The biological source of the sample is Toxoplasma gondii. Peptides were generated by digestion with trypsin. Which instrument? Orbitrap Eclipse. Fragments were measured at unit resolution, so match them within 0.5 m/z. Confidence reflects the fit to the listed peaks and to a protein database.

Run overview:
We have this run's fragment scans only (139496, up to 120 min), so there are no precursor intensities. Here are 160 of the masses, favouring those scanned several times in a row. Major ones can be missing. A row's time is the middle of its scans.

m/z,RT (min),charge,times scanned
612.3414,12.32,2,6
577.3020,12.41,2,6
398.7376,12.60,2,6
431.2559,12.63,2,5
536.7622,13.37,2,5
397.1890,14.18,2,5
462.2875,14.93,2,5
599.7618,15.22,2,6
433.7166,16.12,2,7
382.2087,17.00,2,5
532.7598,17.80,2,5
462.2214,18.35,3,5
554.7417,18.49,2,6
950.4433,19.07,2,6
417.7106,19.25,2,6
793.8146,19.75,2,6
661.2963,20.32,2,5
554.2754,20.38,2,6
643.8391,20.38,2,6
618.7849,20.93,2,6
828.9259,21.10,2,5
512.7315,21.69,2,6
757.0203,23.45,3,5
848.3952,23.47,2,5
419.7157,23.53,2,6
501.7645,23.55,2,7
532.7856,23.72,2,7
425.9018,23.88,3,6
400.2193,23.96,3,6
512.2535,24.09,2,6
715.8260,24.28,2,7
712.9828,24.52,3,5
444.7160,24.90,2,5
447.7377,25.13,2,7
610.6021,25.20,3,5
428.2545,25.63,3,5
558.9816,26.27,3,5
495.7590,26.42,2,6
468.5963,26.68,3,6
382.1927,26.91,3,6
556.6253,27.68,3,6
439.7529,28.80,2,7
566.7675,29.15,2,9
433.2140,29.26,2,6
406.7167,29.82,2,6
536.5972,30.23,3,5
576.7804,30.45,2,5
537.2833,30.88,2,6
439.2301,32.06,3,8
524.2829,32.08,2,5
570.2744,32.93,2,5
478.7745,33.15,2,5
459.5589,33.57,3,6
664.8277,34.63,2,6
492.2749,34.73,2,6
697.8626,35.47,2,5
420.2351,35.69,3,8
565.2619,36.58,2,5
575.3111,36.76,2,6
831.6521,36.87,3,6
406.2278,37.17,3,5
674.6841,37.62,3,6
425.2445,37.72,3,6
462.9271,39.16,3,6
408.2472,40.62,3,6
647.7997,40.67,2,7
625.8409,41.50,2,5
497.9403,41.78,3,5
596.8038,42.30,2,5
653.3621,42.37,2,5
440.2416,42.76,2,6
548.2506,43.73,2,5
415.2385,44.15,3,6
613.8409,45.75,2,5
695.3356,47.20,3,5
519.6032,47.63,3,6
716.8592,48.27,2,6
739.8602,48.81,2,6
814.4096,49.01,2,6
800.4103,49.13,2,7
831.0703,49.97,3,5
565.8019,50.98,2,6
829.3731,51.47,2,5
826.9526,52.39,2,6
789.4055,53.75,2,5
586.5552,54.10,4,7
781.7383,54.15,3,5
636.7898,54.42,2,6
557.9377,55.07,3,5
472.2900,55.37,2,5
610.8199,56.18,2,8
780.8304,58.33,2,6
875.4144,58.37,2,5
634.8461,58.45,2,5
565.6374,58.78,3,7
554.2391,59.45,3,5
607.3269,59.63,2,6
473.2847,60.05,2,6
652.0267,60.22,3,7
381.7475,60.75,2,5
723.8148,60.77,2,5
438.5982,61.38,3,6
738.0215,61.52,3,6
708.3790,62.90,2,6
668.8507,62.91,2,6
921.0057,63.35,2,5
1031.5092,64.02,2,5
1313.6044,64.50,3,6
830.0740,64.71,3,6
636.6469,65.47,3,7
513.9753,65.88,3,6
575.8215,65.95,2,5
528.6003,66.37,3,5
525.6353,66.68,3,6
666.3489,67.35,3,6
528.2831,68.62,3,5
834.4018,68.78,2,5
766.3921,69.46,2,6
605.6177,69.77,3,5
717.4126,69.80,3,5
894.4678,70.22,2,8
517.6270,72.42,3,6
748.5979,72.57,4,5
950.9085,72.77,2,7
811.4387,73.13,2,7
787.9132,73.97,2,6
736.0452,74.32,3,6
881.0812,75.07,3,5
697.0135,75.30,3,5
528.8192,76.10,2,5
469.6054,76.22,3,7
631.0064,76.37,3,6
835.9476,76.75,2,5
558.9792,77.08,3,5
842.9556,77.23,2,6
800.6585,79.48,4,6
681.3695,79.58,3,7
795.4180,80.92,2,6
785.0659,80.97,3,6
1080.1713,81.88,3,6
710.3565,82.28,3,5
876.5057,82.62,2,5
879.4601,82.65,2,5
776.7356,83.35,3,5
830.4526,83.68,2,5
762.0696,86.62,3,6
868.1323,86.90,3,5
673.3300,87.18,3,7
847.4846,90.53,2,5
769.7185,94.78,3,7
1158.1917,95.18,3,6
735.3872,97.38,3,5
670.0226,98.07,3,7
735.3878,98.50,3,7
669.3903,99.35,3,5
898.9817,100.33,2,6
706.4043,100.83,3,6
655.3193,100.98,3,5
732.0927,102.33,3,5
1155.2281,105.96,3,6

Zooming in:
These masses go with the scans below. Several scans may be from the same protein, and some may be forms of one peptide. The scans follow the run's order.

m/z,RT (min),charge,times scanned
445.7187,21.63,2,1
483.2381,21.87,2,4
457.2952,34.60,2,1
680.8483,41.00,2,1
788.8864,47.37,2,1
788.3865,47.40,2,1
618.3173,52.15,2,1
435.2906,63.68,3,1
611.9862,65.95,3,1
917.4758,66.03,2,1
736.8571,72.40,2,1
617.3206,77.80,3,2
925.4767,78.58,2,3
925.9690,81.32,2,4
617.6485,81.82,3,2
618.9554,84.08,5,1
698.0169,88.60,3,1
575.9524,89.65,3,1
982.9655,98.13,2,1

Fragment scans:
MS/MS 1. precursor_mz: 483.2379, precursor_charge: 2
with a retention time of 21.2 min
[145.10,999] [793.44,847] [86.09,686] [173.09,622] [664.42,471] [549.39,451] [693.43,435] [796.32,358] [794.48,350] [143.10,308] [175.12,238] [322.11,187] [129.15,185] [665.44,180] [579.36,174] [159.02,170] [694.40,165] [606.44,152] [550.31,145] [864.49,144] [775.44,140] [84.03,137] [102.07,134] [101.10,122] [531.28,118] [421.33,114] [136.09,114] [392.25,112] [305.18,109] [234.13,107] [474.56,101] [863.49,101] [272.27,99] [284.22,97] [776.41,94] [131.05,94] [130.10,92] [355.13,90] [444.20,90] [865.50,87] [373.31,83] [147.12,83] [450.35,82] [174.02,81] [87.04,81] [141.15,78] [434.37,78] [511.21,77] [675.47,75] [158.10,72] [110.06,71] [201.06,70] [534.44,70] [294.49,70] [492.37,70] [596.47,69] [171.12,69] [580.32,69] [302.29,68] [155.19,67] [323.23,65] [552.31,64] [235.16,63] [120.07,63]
Identified fragments: y(1) +R 175.12, y(2) +F 322.11, y(3) +V 421.33, y(4) +A 492.37, y(5) +G 549.39, y(6) +D 664.42, y(7) +E 793.44, y(8) +A 864.49, b(2) +TA 173.09, b(3) +E 302.29, y(1)-NH3 158.10, y(2)-NH3 305.18, y(7)-H2O 775.44, b(2)-H2O 155.19, b(3)-H2O 284.22, a(2) 145.10, parent-H2O²⁺ 474.56, F immonium 120.07, y(5)+i 550.31, y(6)+i 665.44, y(7)+i 794.48, y(8)+i 865.50
Peptide candidates:
1) TAEDGAVFR [99%]
Source protein: Uncharacterized protein (TGME49_206710, S8F8M9)

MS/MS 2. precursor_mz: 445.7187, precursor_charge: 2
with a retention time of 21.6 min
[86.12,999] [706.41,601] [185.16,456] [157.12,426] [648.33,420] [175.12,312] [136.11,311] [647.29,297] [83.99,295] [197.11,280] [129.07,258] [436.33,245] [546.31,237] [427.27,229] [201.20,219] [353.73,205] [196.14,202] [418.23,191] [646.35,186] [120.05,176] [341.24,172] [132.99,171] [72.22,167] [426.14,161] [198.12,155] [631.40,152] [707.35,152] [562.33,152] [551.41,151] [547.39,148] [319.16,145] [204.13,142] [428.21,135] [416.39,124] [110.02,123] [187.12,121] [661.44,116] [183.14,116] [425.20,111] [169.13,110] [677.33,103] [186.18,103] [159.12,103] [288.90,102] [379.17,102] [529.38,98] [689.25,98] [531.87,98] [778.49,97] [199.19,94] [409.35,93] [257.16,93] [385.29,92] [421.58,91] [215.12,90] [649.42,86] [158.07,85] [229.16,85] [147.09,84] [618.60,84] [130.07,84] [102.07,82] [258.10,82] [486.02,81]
Identified fragments: y(1) +R 175.12, y(3) +GW 418.23, y(4) +Q 546.31, y(5) +C[Carbamidomethyl] 706.41, y(5)²⁺ 353.73, b(2) +AL 185.16, a(2) 157.12, L/I immonium 86.12, W immonium 159.12, y(5)+i 707.35
Peptide candidates:
1) ALC[Carbamidomethyl]QGWR [95%]
Source protein: Uncharacterized protein (TGME49_206710, S8F8M9)

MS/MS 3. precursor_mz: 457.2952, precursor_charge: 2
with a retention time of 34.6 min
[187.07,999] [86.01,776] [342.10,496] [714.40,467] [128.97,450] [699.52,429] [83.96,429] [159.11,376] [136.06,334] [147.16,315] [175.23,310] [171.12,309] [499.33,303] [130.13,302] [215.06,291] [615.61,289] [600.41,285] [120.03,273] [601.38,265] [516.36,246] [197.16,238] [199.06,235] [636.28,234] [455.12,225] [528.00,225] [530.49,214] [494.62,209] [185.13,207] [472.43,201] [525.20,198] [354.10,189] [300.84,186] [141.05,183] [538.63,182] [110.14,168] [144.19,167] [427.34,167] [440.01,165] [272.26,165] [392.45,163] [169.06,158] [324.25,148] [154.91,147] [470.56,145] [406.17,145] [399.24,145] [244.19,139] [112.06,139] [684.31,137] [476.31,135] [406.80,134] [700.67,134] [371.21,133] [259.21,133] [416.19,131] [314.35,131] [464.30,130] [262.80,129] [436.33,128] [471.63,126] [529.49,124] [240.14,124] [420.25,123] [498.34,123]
Identified fragments: no ion series assigned
Peptide candidates: unknown

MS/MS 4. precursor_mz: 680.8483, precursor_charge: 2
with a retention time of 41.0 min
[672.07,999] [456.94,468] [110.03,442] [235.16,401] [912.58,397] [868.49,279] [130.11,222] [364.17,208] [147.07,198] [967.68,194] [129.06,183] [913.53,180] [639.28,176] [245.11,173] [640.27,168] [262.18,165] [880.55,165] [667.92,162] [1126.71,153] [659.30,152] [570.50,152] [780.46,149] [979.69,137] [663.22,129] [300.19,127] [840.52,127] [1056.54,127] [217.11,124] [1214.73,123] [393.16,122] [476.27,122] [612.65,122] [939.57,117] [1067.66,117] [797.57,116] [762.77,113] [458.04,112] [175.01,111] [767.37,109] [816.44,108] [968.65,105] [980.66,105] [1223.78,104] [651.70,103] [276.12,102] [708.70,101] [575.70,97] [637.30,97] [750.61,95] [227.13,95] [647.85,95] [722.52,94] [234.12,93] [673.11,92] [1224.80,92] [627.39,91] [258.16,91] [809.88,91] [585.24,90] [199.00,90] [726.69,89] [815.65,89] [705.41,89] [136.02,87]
Identified fragments: y(1) +K 147.07, y(2) +E 276.12, y(4) +AE 476.27, y(5) +Y 639.28, y(6) +Q 767.37, y(7) +L 880.55, y(8) +V 979.69, y(9) +F 1126.71, y(10) +P 1223.78, y(10)²⁺ 612.65, b(2) +HP 235.16, b(6) 722.52, b(10) 1214.73, y(1)-NH3 130.11, y(2)-H2O 258.16, b(2)-H2O 217.11, b(3)-H2O 364.17, b(6)-NH3 705.41, b(7)-NH3 868.49, b(8)-NH3 939.57, b(9)-H2O 1067.66, parent-H2O²⁺ 672.07, Y immonium 136.02, y(8)+i 980.66, y(10)+i 1224.80
Peptide candidates:
1) HPFVLQYAEEK [99%]
Source protein: Uncharacterized protein (TGME49_206710, S8F8M9)

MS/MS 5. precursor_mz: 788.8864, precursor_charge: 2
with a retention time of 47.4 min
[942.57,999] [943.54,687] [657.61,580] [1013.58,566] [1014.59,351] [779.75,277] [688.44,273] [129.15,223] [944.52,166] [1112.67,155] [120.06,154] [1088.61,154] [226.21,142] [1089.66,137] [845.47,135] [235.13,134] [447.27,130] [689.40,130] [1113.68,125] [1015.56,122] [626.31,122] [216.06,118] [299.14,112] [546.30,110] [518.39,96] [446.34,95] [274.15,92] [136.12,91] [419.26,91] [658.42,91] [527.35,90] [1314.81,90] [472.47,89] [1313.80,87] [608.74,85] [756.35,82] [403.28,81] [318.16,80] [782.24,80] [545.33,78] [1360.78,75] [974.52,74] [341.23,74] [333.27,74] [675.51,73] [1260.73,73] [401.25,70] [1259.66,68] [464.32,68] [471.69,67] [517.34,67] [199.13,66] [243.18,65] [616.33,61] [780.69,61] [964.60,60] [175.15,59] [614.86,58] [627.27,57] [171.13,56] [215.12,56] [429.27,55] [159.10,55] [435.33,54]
Identified fragments: y(1) +R 175.15, y(2) +V 274.15, y(3) +E 403.28, y(4) +D 518.39, y(7) +PTE 845.47, y(8) +P 942.57, y(9) +A 1013.58, y(10) +V 1112.67, y(11) +F 1259.66, y(12) +T 1360.78, b(2) +QS 216.06, b(4) +TF 464.32, b(2)-NH3 199.13, b(3)-H2O 299.14, b(4)-H2O 446.34, b(4)-NH3 447.27, b(5)-H2O 545.33, b(5)-NH3 546.30, b(6)-H2O 616.33, parent-H2O²⁺ 779.75, F immonium 120.06, y(8)+i 943.54, y(9)+i 1014.59, y(10)+i 1113.68
Peptide candidates:
1) QSTFVAPPTEDEVR with an M+1 precursor [99%]
Source protein: Uncharacterized protein (TGME49_206710, S8F8M9)

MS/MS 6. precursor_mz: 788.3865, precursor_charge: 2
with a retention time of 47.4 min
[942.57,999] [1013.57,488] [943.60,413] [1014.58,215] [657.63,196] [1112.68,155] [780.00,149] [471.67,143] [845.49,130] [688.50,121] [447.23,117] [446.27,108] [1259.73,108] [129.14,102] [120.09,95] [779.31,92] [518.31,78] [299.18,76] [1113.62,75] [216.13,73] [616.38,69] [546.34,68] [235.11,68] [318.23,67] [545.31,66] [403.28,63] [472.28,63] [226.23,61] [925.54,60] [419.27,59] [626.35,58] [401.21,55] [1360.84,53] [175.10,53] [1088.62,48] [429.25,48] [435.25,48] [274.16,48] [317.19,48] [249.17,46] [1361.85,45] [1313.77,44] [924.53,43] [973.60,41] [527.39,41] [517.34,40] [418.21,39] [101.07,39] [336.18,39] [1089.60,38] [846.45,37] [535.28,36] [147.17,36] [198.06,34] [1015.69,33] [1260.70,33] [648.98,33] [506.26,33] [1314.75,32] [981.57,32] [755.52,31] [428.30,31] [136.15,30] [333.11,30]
Identified fragments: y(1) +R 175.10, y(2) +V 274.16, y(3) +E 403.28, y(4) +D 518.31, y(7) +PTE 845.49, y(8) +P 942.57, y(8)²⁺ 471.67, y(9) +A 1013.57, y(10) +V 1112.68, y(11) +F 1259.73, y(12) +T 1360.84, b(2) +QS 216.13, b(3) +T 317.19, y(8)-H2O 924.53, y(8)-NH3 925.54, b(3)-H2O 299.18, b(4)-H2O 446.27, b(4)-NH3 447.23, b(5)-H2O 545.31, b(5)-NH3 546.34, b(6)-H2O 616.38, a(1) 101.07, a(5) 535.28, parent-H2O²⁺ 779.31, F immonium 120.09, y(7)+i 846.45, y(8)+i 943.60, y(9)+i 1014.58, y(10)+i 1113.62, y(11)+i 1260.70, y(12)+i 1361.85
Peptide candidates:
1) QSTFVAPPTEDEVR [99%]
Source protein: Uncharacterized protein (TGME49_206710, S8F8M9)

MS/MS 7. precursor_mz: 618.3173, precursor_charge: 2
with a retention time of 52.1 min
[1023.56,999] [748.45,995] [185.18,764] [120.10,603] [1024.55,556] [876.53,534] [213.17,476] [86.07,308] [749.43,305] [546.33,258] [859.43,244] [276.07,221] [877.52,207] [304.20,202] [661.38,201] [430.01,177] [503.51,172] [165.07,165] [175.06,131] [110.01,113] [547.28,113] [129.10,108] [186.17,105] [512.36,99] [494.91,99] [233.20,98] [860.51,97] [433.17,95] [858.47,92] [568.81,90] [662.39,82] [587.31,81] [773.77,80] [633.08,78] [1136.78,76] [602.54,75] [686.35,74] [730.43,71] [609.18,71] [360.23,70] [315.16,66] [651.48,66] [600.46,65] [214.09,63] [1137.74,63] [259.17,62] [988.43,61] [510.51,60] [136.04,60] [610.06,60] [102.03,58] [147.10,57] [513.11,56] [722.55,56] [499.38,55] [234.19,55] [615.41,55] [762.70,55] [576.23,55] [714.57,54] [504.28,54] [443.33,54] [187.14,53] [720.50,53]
Identified fragments: y(1) +R 175.06, y(2) +E 304.20, y(3) +E 433.17, y(4) +L 546.33, y(5) +D 661.38, y(6) +S 748.45, y(7) +Q 876.53, y(8) +F 1023.56, y(8)²⁺ 512.36, y(9)²⁺ +L 568.81, b(2) +VL 213.17, b(3) +F 360.23, y(6)-H2O 730.43, y(7)-H2O 858.47, y(7)-NH3 859.43, y(8)-H2O²⁺ 503.51, a(2) 185.18, L/I immonium 86.07, F immonium 120.10, y(4)+i 547.28, y(5)+i 662.39, y(6)+i 749.43, y(7)-NH3+i 860.51, y(7)+i 877.52, y(8)+i 1024.55
Peptide candidates:
1) VLFQSDLEER [99%]
Source protein: Uncharacterized protein (TGME49_206710, S8F8M9)

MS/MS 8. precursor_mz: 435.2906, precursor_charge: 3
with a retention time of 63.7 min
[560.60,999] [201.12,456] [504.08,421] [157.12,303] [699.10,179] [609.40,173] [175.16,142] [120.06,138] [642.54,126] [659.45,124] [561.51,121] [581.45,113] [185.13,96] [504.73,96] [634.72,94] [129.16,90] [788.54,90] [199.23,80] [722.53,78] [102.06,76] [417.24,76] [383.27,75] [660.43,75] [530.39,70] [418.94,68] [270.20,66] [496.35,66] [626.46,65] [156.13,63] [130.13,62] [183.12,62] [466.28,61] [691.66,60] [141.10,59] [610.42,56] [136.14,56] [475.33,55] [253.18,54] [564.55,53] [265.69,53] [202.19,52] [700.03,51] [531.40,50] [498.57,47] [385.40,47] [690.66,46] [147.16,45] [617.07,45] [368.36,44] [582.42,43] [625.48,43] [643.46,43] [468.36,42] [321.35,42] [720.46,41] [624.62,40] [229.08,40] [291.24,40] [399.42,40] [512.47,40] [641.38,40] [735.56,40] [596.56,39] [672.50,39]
Identified fragments: y(1) +R 175.16, y(3) +PI 385.40, y(5) +PV 581.45, y(7)²⁺ +VR 418.94, y(9)²⁺ +GL 504.08, y(10)²⁺ +L 560.60, y(11)²⁺ +I 617.07, b(2) +AI 185.13, b(5) +LGL 468.36, a(2) or y(1)-H2O 157.12, y(5)+i 582.42
Peptide candidates:
1) AILGLVRPVPIR [99%]
Source protein: Uncharacterized protein (TGME49_206710, S8F8M9)

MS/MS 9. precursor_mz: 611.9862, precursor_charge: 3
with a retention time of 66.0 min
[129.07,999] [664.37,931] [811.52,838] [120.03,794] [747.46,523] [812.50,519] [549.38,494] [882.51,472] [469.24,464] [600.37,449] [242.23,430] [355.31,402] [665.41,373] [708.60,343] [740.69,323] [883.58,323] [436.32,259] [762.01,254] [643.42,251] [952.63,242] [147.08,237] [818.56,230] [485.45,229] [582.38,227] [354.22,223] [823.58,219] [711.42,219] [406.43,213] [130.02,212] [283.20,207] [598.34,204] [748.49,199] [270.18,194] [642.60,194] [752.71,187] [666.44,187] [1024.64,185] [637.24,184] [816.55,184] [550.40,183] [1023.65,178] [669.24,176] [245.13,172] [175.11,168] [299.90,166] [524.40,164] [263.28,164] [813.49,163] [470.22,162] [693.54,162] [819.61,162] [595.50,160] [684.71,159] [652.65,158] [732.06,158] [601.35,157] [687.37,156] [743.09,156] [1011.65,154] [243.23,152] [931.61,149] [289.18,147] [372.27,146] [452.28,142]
Identified fragments: y(1) +K 147.08, y(3) +AA 289.18, y(4) +M[Oxidation] 436.32, y(5) +L 549.38, y(6) +D 664.37, y(7) +F 811.52, y(7)²⁺ 406.43, y(8) +A 882.51, y(9) +E 1011.65, y(14)²⁺ 740.69, b(2) +LK 242.23, b(3) +L 355.31, b(7) 708.60, b(8) +D 823.58, b(9) +E 952.63, b(10) +A 1023.65, b(12)²⁺ +FD 643.42, y(1)-H2O 129.07, F immonium 120.03, y(5)+i 550.40, y(6)+i 665.41, y(7)+i 812.50, y(8)+i 883.58
Peptide candidates:
1) LKLPGQADEAFDLM[Oxidation]AAK [99%]
Source protein: Uncharacterized protein (TGME49_206710, S8F8M9)

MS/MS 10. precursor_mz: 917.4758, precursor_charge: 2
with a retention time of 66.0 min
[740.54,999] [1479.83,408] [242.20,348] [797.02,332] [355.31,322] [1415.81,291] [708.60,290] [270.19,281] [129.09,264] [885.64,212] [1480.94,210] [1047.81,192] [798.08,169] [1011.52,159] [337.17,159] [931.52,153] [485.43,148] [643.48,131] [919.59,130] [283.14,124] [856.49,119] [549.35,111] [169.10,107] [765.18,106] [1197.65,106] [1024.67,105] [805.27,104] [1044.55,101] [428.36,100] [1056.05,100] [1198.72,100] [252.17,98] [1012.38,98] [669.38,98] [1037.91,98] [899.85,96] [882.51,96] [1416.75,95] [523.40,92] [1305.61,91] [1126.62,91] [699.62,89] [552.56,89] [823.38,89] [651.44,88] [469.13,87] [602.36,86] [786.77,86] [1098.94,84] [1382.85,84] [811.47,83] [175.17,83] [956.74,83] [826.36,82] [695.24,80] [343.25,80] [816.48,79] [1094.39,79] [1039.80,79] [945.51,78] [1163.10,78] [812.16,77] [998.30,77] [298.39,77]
Same neutral mass as scan 9, in a different charge state and at about the same time. Recurring here: that scan's b(7), b(8), b(12)²⁺, y(5), y(7), y(8), y(9) and y(14)²⁺.
Identified fragments: y(5) 549.35, y(7) +FD 811.47, y(8) +A 882.51, y(9) +E 1011.52, y(10) +D 1126.62, y(11) +A 1197.65, y(14) +PGQ 1479.83, y(14)²⁺ 740.54, y(15)²⁺ +L 797.02, b(2) +LK 242.20, b(3) +L 355.31, b(7) 708.60, b(8) +D 823.38, b(12)²⁺ 643.48, y(1)-H2O 129.09, y(9)+i 1012.38, y(11)+i 1198.72, y(14)+i 1480.94
Peptide candidates:
1) LKLPGQADEAFDLM[Oxidation]AAK [99%]
Source protein: Uncharacterized protein (TGME49_206710, S8F8M9)

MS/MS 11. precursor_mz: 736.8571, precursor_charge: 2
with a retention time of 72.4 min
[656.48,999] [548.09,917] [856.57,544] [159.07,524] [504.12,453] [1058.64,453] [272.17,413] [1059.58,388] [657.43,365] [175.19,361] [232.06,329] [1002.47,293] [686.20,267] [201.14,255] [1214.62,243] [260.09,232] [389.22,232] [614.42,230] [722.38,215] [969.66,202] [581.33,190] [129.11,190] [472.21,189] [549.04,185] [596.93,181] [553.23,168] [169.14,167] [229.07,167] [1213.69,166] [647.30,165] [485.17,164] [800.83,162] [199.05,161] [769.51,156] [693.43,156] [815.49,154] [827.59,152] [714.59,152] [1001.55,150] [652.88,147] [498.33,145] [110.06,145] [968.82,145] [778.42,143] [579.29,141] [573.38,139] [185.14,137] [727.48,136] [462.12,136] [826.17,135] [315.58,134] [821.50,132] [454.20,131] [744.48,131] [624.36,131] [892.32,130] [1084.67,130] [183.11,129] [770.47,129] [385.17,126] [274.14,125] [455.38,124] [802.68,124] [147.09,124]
Identified fragments: y(1) +K 147.09, y(2) +I 260.09, y(5) +YAS 581.33, y(6) +Y 744.48, y(7) +A 815.49, y(9) +GE 1001.55, y(10) +G 1058.64, b(2) +LD 229.07, b(4) +WG 472.21, b(8) 892.32, b(11) +YAS 1213.69, y(1)-H2O 129.11, b(4)-H2O 454.20, a(2) 201.14, W immonium 159.07, y(10)+i 1059.58
Peptide candidates:
1) LDWGGEAYYASIK [99%]
Source protein: Uncharacterized protein (TGME49_206710, S8F8M9)

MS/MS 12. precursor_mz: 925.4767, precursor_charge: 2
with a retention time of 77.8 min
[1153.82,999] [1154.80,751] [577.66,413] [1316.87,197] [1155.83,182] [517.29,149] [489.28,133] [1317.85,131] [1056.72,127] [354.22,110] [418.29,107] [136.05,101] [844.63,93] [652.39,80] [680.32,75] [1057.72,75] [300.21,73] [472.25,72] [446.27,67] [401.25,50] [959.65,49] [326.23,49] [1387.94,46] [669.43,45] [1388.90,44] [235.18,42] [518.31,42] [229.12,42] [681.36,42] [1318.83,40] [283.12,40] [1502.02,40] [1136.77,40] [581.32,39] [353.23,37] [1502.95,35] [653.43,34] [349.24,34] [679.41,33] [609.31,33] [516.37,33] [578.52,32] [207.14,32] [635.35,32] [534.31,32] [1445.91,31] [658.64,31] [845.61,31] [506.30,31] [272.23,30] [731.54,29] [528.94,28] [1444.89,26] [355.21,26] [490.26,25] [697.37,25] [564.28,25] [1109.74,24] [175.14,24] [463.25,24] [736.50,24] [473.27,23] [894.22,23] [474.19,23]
Identified fragments: y(1) +R 175.14, y(4) +TAA 418.29, y(7) +SLI 731.54, y(8) +L 844.63, y(9) +D 959.65, y(10) +P 1056.72, y(10)²⁺ 528.94, y(11) +P 1153.82, y(11)²⁺ 577.66, y(12) +Y 1316.87, y(13) +A 1387.94, y(14) +G 1444.89, y(15) +G 1502.02, b(2) +YA 235.18, b(3) +N 349.24, b(5) +GG 463.25, b(6) +A 534.31, b(7) +Y 697.37, y(3)-NH3 300.21, y(4)-NH3 401.25, y(11)-NH3 1136.77, b(5)-NH3 446.27, b(6)-H2O 516.37, b(6)-NH3 517.29, b(7)-H2O 679.41, b(7)-NH3 680.32, a(2) 207.14, a(6) 506.30, a(7) 669.43, b(6)-NH3+i 518.31, b(7)-NH3+i 681.36, y(8)+i 845.61, y(10)+i 1057.72, y(11)+i 1154.80, y(12)+i 1317.85, y(13)+i 1388.90, y(15)+i 1502.95
Peptide candidates:
1) YANGGAYPPDLSLITAAR [99%]
Source protein: Cytochrome c1, heme protein (TGME49_246540, A0A125YTU2)

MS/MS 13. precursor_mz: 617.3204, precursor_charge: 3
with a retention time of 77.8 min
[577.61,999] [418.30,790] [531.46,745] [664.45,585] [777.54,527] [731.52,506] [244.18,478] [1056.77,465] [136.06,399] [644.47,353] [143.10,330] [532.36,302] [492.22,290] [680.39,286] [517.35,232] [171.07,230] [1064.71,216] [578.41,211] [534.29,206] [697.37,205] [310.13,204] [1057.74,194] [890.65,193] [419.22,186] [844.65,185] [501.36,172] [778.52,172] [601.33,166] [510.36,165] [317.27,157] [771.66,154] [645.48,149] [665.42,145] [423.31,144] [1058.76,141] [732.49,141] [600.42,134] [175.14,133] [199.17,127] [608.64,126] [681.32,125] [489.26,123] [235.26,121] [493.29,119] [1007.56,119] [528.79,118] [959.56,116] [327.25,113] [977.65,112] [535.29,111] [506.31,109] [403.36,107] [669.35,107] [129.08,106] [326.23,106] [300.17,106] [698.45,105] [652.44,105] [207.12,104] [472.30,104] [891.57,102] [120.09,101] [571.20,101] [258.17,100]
The same neutral mass as scan 12, at another charge and at about the same time. Recurring here: that scan's y(1), y(4), y(7), y(8), y(9), y(10), y(10)²⁺ and y(11)²⁺.
Identified fragments: y(1) +R 175.14, y(3) +AA 317.27, y(4) +T 418.30, y(5) +I 531.46, y(6) +L 644.47, y(7) +S 731.52, y(8) +L 844.65, y(9) +D 959.56, y(10) +P 1056.77, y(10)²⁺ 528.79, y(11)²⁺ +P 577.61, b(2) +YA 235.26, b(6) 534.29, b(7) +Y 697.37, a(2) 207.12, a(6) 506.31, a(7) 669.35, Y immonium 136.06, y(4)+i 419.22, y(5)+i 532.36, y(6)+i 645.48, b(7)+i 698.45, y(7)+i 732.49, y(10)+i 1057.74
Peptide candidates:
1) YANGGAYPPDLSLITAAR [99%]
Source protein: Cytochrome c1, heme protein (TGME49_246540, A0A125YTU2)

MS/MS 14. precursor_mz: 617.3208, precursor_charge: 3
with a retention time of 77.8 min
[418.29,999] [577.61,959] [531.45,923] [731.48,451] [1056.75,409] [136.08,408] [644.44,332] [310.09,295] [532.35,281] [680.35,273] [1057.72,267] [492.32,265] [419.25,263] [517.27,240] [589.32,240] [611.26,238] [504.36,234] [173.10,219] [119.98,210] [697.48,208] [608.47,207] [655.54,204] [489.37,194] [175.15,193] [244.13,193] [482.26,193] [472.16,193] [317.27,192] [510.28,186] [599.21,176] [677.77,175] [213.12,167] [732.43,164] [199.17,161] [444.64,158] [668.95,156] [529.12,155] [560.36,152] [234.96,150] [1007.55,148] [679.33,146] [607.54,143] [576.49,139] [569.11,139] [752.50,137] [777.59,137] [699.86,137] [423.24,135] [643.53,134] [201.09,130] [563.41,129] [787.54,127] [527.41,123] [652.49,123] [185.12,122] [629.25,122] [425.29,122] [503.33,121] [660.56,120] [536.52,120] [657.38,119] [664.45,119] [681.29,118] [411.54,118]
Same precursor as scan 13 and at about the same time. Recurring here: that scan's y(3), y(4), y(5), y(6), y(7), y(10), y(10)²⁺ and y(11)²⁺.
Identified fragments: y(1) +R 175.15, y(3) +AA 317.27, y(4) +T 418.29, y(5) +I 531.45, y(6) +L 644.44, y(7) +S 731.48, y(10) +PDL 1056.75, y(10)²⁺ 529.12, y(11)²⁺ +P 577.61, b(7) 697.48, b(11)²⁺ 560.36, b(13)²⁺ +SL 660.56, b(6)-NH3 517.27, b(7)-H2O 679.33, b(7)-NH3 680.35, Y immonium 136.08, y(4)+i 419.25, y(5)+i 532.35, b(7)-NH3+i 681.29, y(7)+i 732.43, y(10)+i 1057.72
Peptide candidates:
1) YANGGAYPPDLSLITAAR [99%]
Source protein: Cytochrome c1, heme protein (TGME49_246540, A0A125YTU2)

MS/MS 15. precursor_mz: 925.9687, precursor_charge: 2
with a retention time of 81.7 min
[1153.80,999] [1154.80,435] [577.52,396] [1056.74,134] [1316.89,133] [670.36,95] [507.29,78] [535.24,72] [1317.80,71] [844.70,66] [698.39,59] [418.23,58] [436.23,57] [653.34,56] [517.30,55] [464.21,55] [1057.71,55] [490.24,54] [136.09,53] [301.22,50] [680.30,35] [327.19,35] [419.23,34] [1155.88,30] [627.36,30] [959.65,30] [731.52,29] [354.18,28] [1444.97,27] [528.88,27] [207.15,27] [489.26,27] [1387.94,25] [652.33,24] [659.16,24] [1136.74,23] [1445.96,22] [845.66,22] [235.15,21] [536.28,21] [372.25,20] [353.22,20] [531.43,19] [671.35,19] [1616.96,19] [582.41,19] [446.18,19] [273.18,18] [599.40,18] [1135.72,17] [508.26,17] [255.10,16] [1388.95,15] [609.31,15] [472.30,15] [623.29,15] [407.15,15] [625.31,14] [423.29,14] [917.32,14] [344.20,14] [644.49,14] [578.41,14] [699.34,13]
Compared with scan 14, the neutral mass is about 0.98 Da heavier. Shared peaks include scan 14's y(4), y(5), y(6), y(7), y(10), y(10)²⁺ and y(11)²⁺.
Identified fragments: y(4) 418.23, y(5) +I 531.43, y(6) +L 644.49, y(7) +S 731.52, y(8) +L 844.70, y(9) +D 959.65, y(10) +P 1056.74, y(10)²⁺ 528.88, y(11) +P 1153.80, y(11)²⁺ 577.52, y(12) +Y 1316.89, y(12)²⁺ 659.16, y(13) +A 1387.94, y(14) +G 1444.97, b(2) +YA 235.15, b(5) +N[Deamidated]GG 464.21, b(6) +A 535.24, b(7) +Y 698.39, y(6)-NH3 627.36, y(11)-NH3 1136.74, b(6)-H2O 517.30, b(7)-H2O 680.30, a(2) 207.15, a(5) 436.23, a(6) 507.29, a(7) 670.36, b(6)+i 536.28, b(7)+i 699.34, y(8)+i 845.66, y(10)+i 1057.71, y(11)+i 1154.80, y(12)+i 1317.80, y(13)+i 1388.95, y(14)+i 1445.96
Peptide candidates:
1) YAN[Deamidated]GGAYPPDLSLITAAR [98%]
Source protein: Cytochrome c1, heme protein (TGME49_246540, A0A125YTU2)

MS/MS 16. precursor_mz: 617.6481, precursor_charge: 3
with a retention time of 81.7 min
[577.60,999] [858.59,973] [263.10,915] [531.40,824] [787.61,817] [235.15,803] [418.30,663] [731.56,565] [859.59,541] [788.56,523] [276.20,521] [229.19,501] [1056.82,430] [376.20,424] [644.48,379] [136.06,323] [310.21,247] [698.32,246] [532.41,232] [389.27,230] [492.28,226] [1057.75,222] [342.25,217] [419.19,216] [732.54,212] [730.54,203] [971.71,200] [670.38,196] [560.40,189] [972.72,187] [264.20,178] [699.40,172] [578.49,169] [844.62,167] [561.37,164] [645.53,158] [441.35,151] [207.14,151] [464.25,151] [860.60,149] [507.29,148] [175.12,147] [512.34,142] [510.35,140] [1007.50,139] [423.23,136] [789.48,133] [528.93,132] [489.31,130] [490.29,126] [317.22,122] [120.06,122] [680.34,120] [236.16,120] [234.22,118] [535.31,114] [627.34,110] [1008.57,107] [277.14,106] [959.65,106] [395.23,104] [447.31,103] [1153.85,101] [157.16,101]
Same neutral mass as scan 15, at another charge and at about the same time. Shared peaks include that scan's y(6), y(7), y(8), y(9), y(10), y(10)²⁺, y(11) and y(11)²⁺.
Identified fragments: y(1) +R 175.12, y(3) +AA 317.22, y(4) +T 418.30, y(5) +I 531.40, y(6) +L 644.48, y(7) +S 731.56, y(8) +L 844.62, y(9) +D 959.65, y(10) +P 1056.82, y(10)²⁺ 528.93, y(11) +P 1153.85, y(11)²⁺ 577.60, b(2) +YA 235.15, b(5) +N[Deamidated]GG 464.25, b(6) +A 535.31, b(7) +Y 698.32, b(10) +PPD 1007.50, y(1)-H2O 157.16, y(2)-NH3 229.19, b(7)-H2O 680.34, a(2) 207.14, a(6) 507.29, a(7) 670.38, Y immonium 136.06, y(4)+i 419.19, y(5)+i 532.41, y(6)+i 645.53, y(7)+i 732.54, b(10)+i 1008.57, y(10)+i 1057.75
Peptide candidates:
1) YAN[Deamidated]GGAYPPDLSLITAAR [95%]
Source protein: Cytochrome c1, heme protein (TGME49_246540, A0A125YTU2)

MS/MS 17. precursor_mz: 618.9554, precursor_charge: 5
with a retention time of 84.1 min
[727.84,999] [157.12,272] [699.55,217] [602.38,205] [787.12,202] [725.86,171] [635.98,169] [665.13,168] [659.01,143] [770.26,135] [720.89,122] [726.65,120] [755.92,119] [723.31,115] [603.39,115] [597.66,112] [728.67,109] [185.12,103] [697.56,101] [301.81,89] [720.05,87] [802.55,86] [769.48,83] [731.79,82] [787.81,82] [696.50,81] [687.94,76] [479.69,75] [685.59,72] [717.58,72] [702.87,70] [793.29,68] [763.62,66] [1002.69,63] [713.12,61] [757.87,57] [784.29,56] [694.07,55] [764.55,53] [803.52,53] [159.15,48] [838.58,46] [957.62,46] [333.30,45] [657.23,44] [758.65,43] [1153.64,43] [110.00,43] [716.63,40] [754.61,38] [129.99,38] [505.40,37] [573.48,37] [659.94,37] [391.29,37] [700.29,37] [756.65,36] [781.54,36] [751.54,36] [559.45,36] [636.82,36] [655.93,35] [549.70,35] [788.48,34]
Identified fragments: y(2) +WK 333.30, y(4) +AT 505.40, y(5) +P 602.38, y(5)²⁺ 301.81, y(7) +SL 802.55, y(9) +SL 1002.69, y(12)²⁺ +HDD 685.59, b(2) +AI 185.12, b(7) 723.31, b(14)²⁺ 756.65, b(18)³⁺ 659.01, a(2) 157.12, y(6)-H2O or b(19)³⁺ 697.56, H immonium 110.00, W immonium 159.15
Peptide candidates:
1) AILGLVRPVPIREPPLHDDSLSLPATWK [90%]
Source protein: Uncharacterized protein (TGME49_206710, S8F8M9)

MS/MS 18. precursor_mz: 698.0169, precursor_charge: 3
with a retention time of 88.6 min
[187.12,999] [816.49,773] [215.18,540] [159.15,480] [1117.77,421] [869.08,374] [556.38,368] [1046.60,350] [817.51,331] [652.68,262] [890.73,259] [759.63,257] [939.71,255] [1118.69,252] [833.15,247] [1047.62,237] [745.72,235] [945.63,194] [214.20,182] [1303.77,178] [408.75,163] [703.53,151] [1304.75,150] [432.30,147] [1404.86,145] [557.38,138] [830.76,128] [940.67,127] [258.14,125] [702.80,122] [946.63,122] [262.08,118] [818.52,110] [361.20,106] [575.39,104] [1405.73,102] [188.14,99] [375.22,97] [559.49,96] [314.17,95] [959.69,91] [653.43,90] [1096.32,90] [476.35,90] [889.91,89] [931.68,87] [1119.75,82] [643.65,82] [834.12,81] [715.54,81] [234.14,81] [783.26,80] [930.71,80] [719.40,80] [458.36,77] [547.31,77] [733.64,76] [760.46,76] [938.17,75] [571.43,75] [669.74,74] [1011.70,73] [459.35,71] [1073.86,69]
Identified fragments: y(3) +ERK 432.30, y(4) +D 547.31, y(6) +TA 719.40, y(7) +P 816.49, y(7)²⁺ 408.75, y(8) +E 945.63, y(10) +AT 1117.77, y(10)²⁺ 559.49, y(11) +W 1303.77, y(11)²⁺ 652.68, y(12) +T 1404.86, y(12)²⁺ 702.80, y(13)²⁺ +L 759.63, y(14)²⁺ +F 833.15, y(15)²⁺ +N 889.91, y(16)²⁺ +V 939.71, b(2) +DV 215.18, b(3) +V 314.17, b(5) +NF 575.39, y(16)-H2O²⁺ 930.71, a(2) 187.12, y(9) or b(9) 1046.60, W immonium 159.15, y(7)+i 817.51, y(8)+i 946.63, y(10)+i 1118.69, y(11)+i 1304.75, y(12)+i 1405.73
Peptide candidates:
1) DVVNFLTWATEPTADERK [99%]
Source protein: Cytochrome c1, heme protein (TGME49_246540, A0A125YTU2)

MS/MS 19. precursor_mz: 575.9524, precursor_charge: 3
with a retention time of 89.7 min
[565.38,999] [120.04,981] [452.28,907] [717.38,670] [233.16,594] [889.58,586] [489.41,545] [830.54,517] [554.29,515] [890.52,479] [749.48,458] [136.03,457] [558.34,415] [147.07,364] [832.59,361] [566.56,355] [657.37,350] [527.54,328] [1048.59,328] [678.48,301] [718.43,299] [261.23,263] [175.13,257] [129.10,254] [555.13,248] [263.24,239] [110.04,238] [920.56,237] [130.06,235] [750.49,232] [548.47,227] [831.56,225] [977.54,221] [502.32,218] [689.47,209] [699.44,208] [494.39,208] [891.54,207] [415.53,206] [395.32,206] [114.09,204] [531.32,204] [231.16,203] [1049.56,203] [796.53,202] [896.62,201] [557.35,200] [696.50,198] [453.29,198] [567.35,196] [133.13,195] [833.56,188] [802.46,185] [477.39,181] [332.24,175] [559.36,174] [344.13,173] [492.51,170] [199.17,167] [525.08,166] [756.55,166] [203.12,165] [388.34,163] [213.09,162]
Identified fragments: y(1) +R 175.13, y(3) +GY 395.32, y(4) +G 452.28, y(5) +L 565.38, y(6) +L 678.48, y(7) +A 749.48, y(8) +M[Oxidation] 896.62, b(5) 554.29, b(6) +Y 717.38, b(7) +L 830.54, b(8) +M[Oxidation] 977.54, b(8)²⁺ 489.41, b(9) +A 1048.59, b(9)²⁺ 525.08, b(6)-H2O 699.44, b(12)-H2O²⁺ 657.37, H immonium 110.04, F immonium 120.04, Y immonium 136.03, y(4)+i 453.29, b(5)+i 555.13, y(5)+i 566.56, b(6)+i 718.43, y(7)+i 750.49, b(7)+i 831.56, b(9)+i 1049.56
Peptide candidates:
1) HFGPDYLM[Oxidation]ALLGGYR [99%]
Source protein: Cytochrome c1, heme protein (TGME49_246540, A0A125YTU2)

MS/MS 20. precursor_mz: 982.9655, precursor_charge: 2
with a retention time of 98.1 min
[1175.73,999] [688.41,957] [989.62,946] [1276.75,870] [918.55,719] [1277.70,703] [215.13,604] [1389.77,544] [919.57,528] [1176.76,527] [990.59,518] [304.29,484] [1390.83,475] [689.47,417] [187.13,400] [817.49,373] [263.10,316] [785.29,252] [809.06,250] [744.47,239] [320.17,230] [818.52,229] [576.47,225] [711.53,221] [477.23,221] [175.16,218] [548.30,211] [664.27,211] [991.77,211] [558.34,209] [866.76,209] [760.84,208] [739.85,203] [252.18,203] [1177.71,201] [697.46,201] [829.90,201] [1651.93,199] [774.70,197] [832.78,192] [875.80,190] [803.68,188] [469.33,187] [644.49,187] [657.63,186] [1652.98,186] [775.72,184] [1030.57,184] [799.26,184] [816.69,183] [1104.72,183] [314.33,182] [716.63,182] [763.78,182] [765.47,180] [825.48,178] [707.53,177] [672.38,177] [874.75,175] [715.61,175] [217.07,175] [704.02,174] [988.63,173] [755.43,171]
Identified fragments: y(1) +R 175.16, y(2) +E 304.29, y(6) 688.41, y(7) +E 817.49, y(8) +T 918.55, y(9) +A 989.62, y(10) +W 1175.73, y(11) +T 1276.75, y(12) +L 1389.77, y(14) +N[Deamidated]F 1651.93, b(2) +DV 215.13, b(3) +V 314.33, b(5) +N[Deamidated]F 576.47, b(5)-H2O 558.34, b(6)-NH3 672.38, b(9)-NH3 1030.57, a(2) 187.13, a(5) 548.30, y(7)+i 818.52, y(8)+i 919.57, y(9)+i 990.59, y(10)+i 1176.76, y(12)+i 1390.83, y(14)+i 1652.98
Peptide candidates:
1) DVVN[Deamidated]FLTWATEPTADER [98%]
Source protein: Cytochrome c1, heme protein (TGME49_246540, A0A125YTU2)

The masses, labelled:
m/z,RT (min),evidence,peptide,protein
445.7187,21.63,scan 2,ALC[Carbamidomethyl]QGWR,Uncharacterized protein (S8F8M9)
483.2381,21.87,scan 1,TAEDGAVFR,Uncharacterized protein (S8F8M9)
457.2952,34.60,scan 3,not assigned,-
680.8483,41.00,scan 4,HPFVLQYAEEK,Uncharacterized protein (S8F8M9)
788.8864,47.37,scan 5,QSTFVAPPTEDEVR with an M+1 precursor,Uncharacterized protein (S8F8M9)
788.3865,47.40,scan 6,QSTFVAPPTEDEVR,Uncharacterized protein (S8F8M9)
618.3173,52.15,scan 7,VLFQSDLEER,Uncharacterized protein (S8F8M9)
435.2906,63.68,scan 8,AILGLVRPVPIR,Uncharacterized protein (S8F8M9)
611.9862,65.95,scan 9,LKLPGQADEAFDLM[Oxidation]AAK,Uncharacterized protein (S8F8M9)
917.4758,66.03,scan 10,LKLPGQADEAFDLM[Oxidation]AAK,Uncharacterized protein (S8F8M9)
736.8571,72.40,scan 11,LDWGGEAYYASIK,Uncharacterized protein (S8F8M9)
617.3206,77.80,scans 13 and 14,YANGGAYPPDLSLITAAR,"Cytochrome c1, heme protein (A0A125YTU2)"
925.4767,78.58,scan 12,YANGGAYPPDLSLITAAR,"Cytochrome c1, heme protein (A0A125YTU2)"
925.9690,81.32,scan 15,YAN[Deamidated]GGAYPPDLSLITAAR,"Cytochrome c1, heme protein (A0A125YTU2)"
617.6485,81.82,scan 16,YAN[Deamidated]GGAYPPDLSLITAAR,"Cytochrome c1, heme protein (A0A125YTU2)"
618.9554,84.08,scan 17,AILGLVRPVPIREPPLHDDSLSLPATWK,Uncharacterized protein (S8F8M9)
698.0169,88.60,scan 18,DVVNFLTWATEPTADERK,"Cytochrome c1, heme protein (A0A125YTU2)"
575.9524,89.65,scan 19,HFGPDYLM[Oxidation]ALLGGYR,"Cytochrome c1, heme protein (A0A125YTU2)"
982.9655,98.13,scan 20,DVVN[Deamidated]FLTWATEPTADER,"Cytochrome c1, heme protein (A0A125YTU2)"

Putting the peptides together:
- Scans 1, 2, 4, 5, 6, 7, 8, 9, 10, 11 and 17: 9 peptides of Uncharacterized protein (TGME49_206710, S8F8M9). These scans cover residues 271-312, 325-333, 337-347, 443-452, 471-483, 595-601 and 638-654 of its 675 residues.
- Scans 12, 13, 14, 15, 16, 18, 19 and 20: 4 peptides of Cytochrome c1, heme protein (TGME49_246540, A0A125YTU2). These scans cover residues 258-290 and 340-357 of its 398 residues.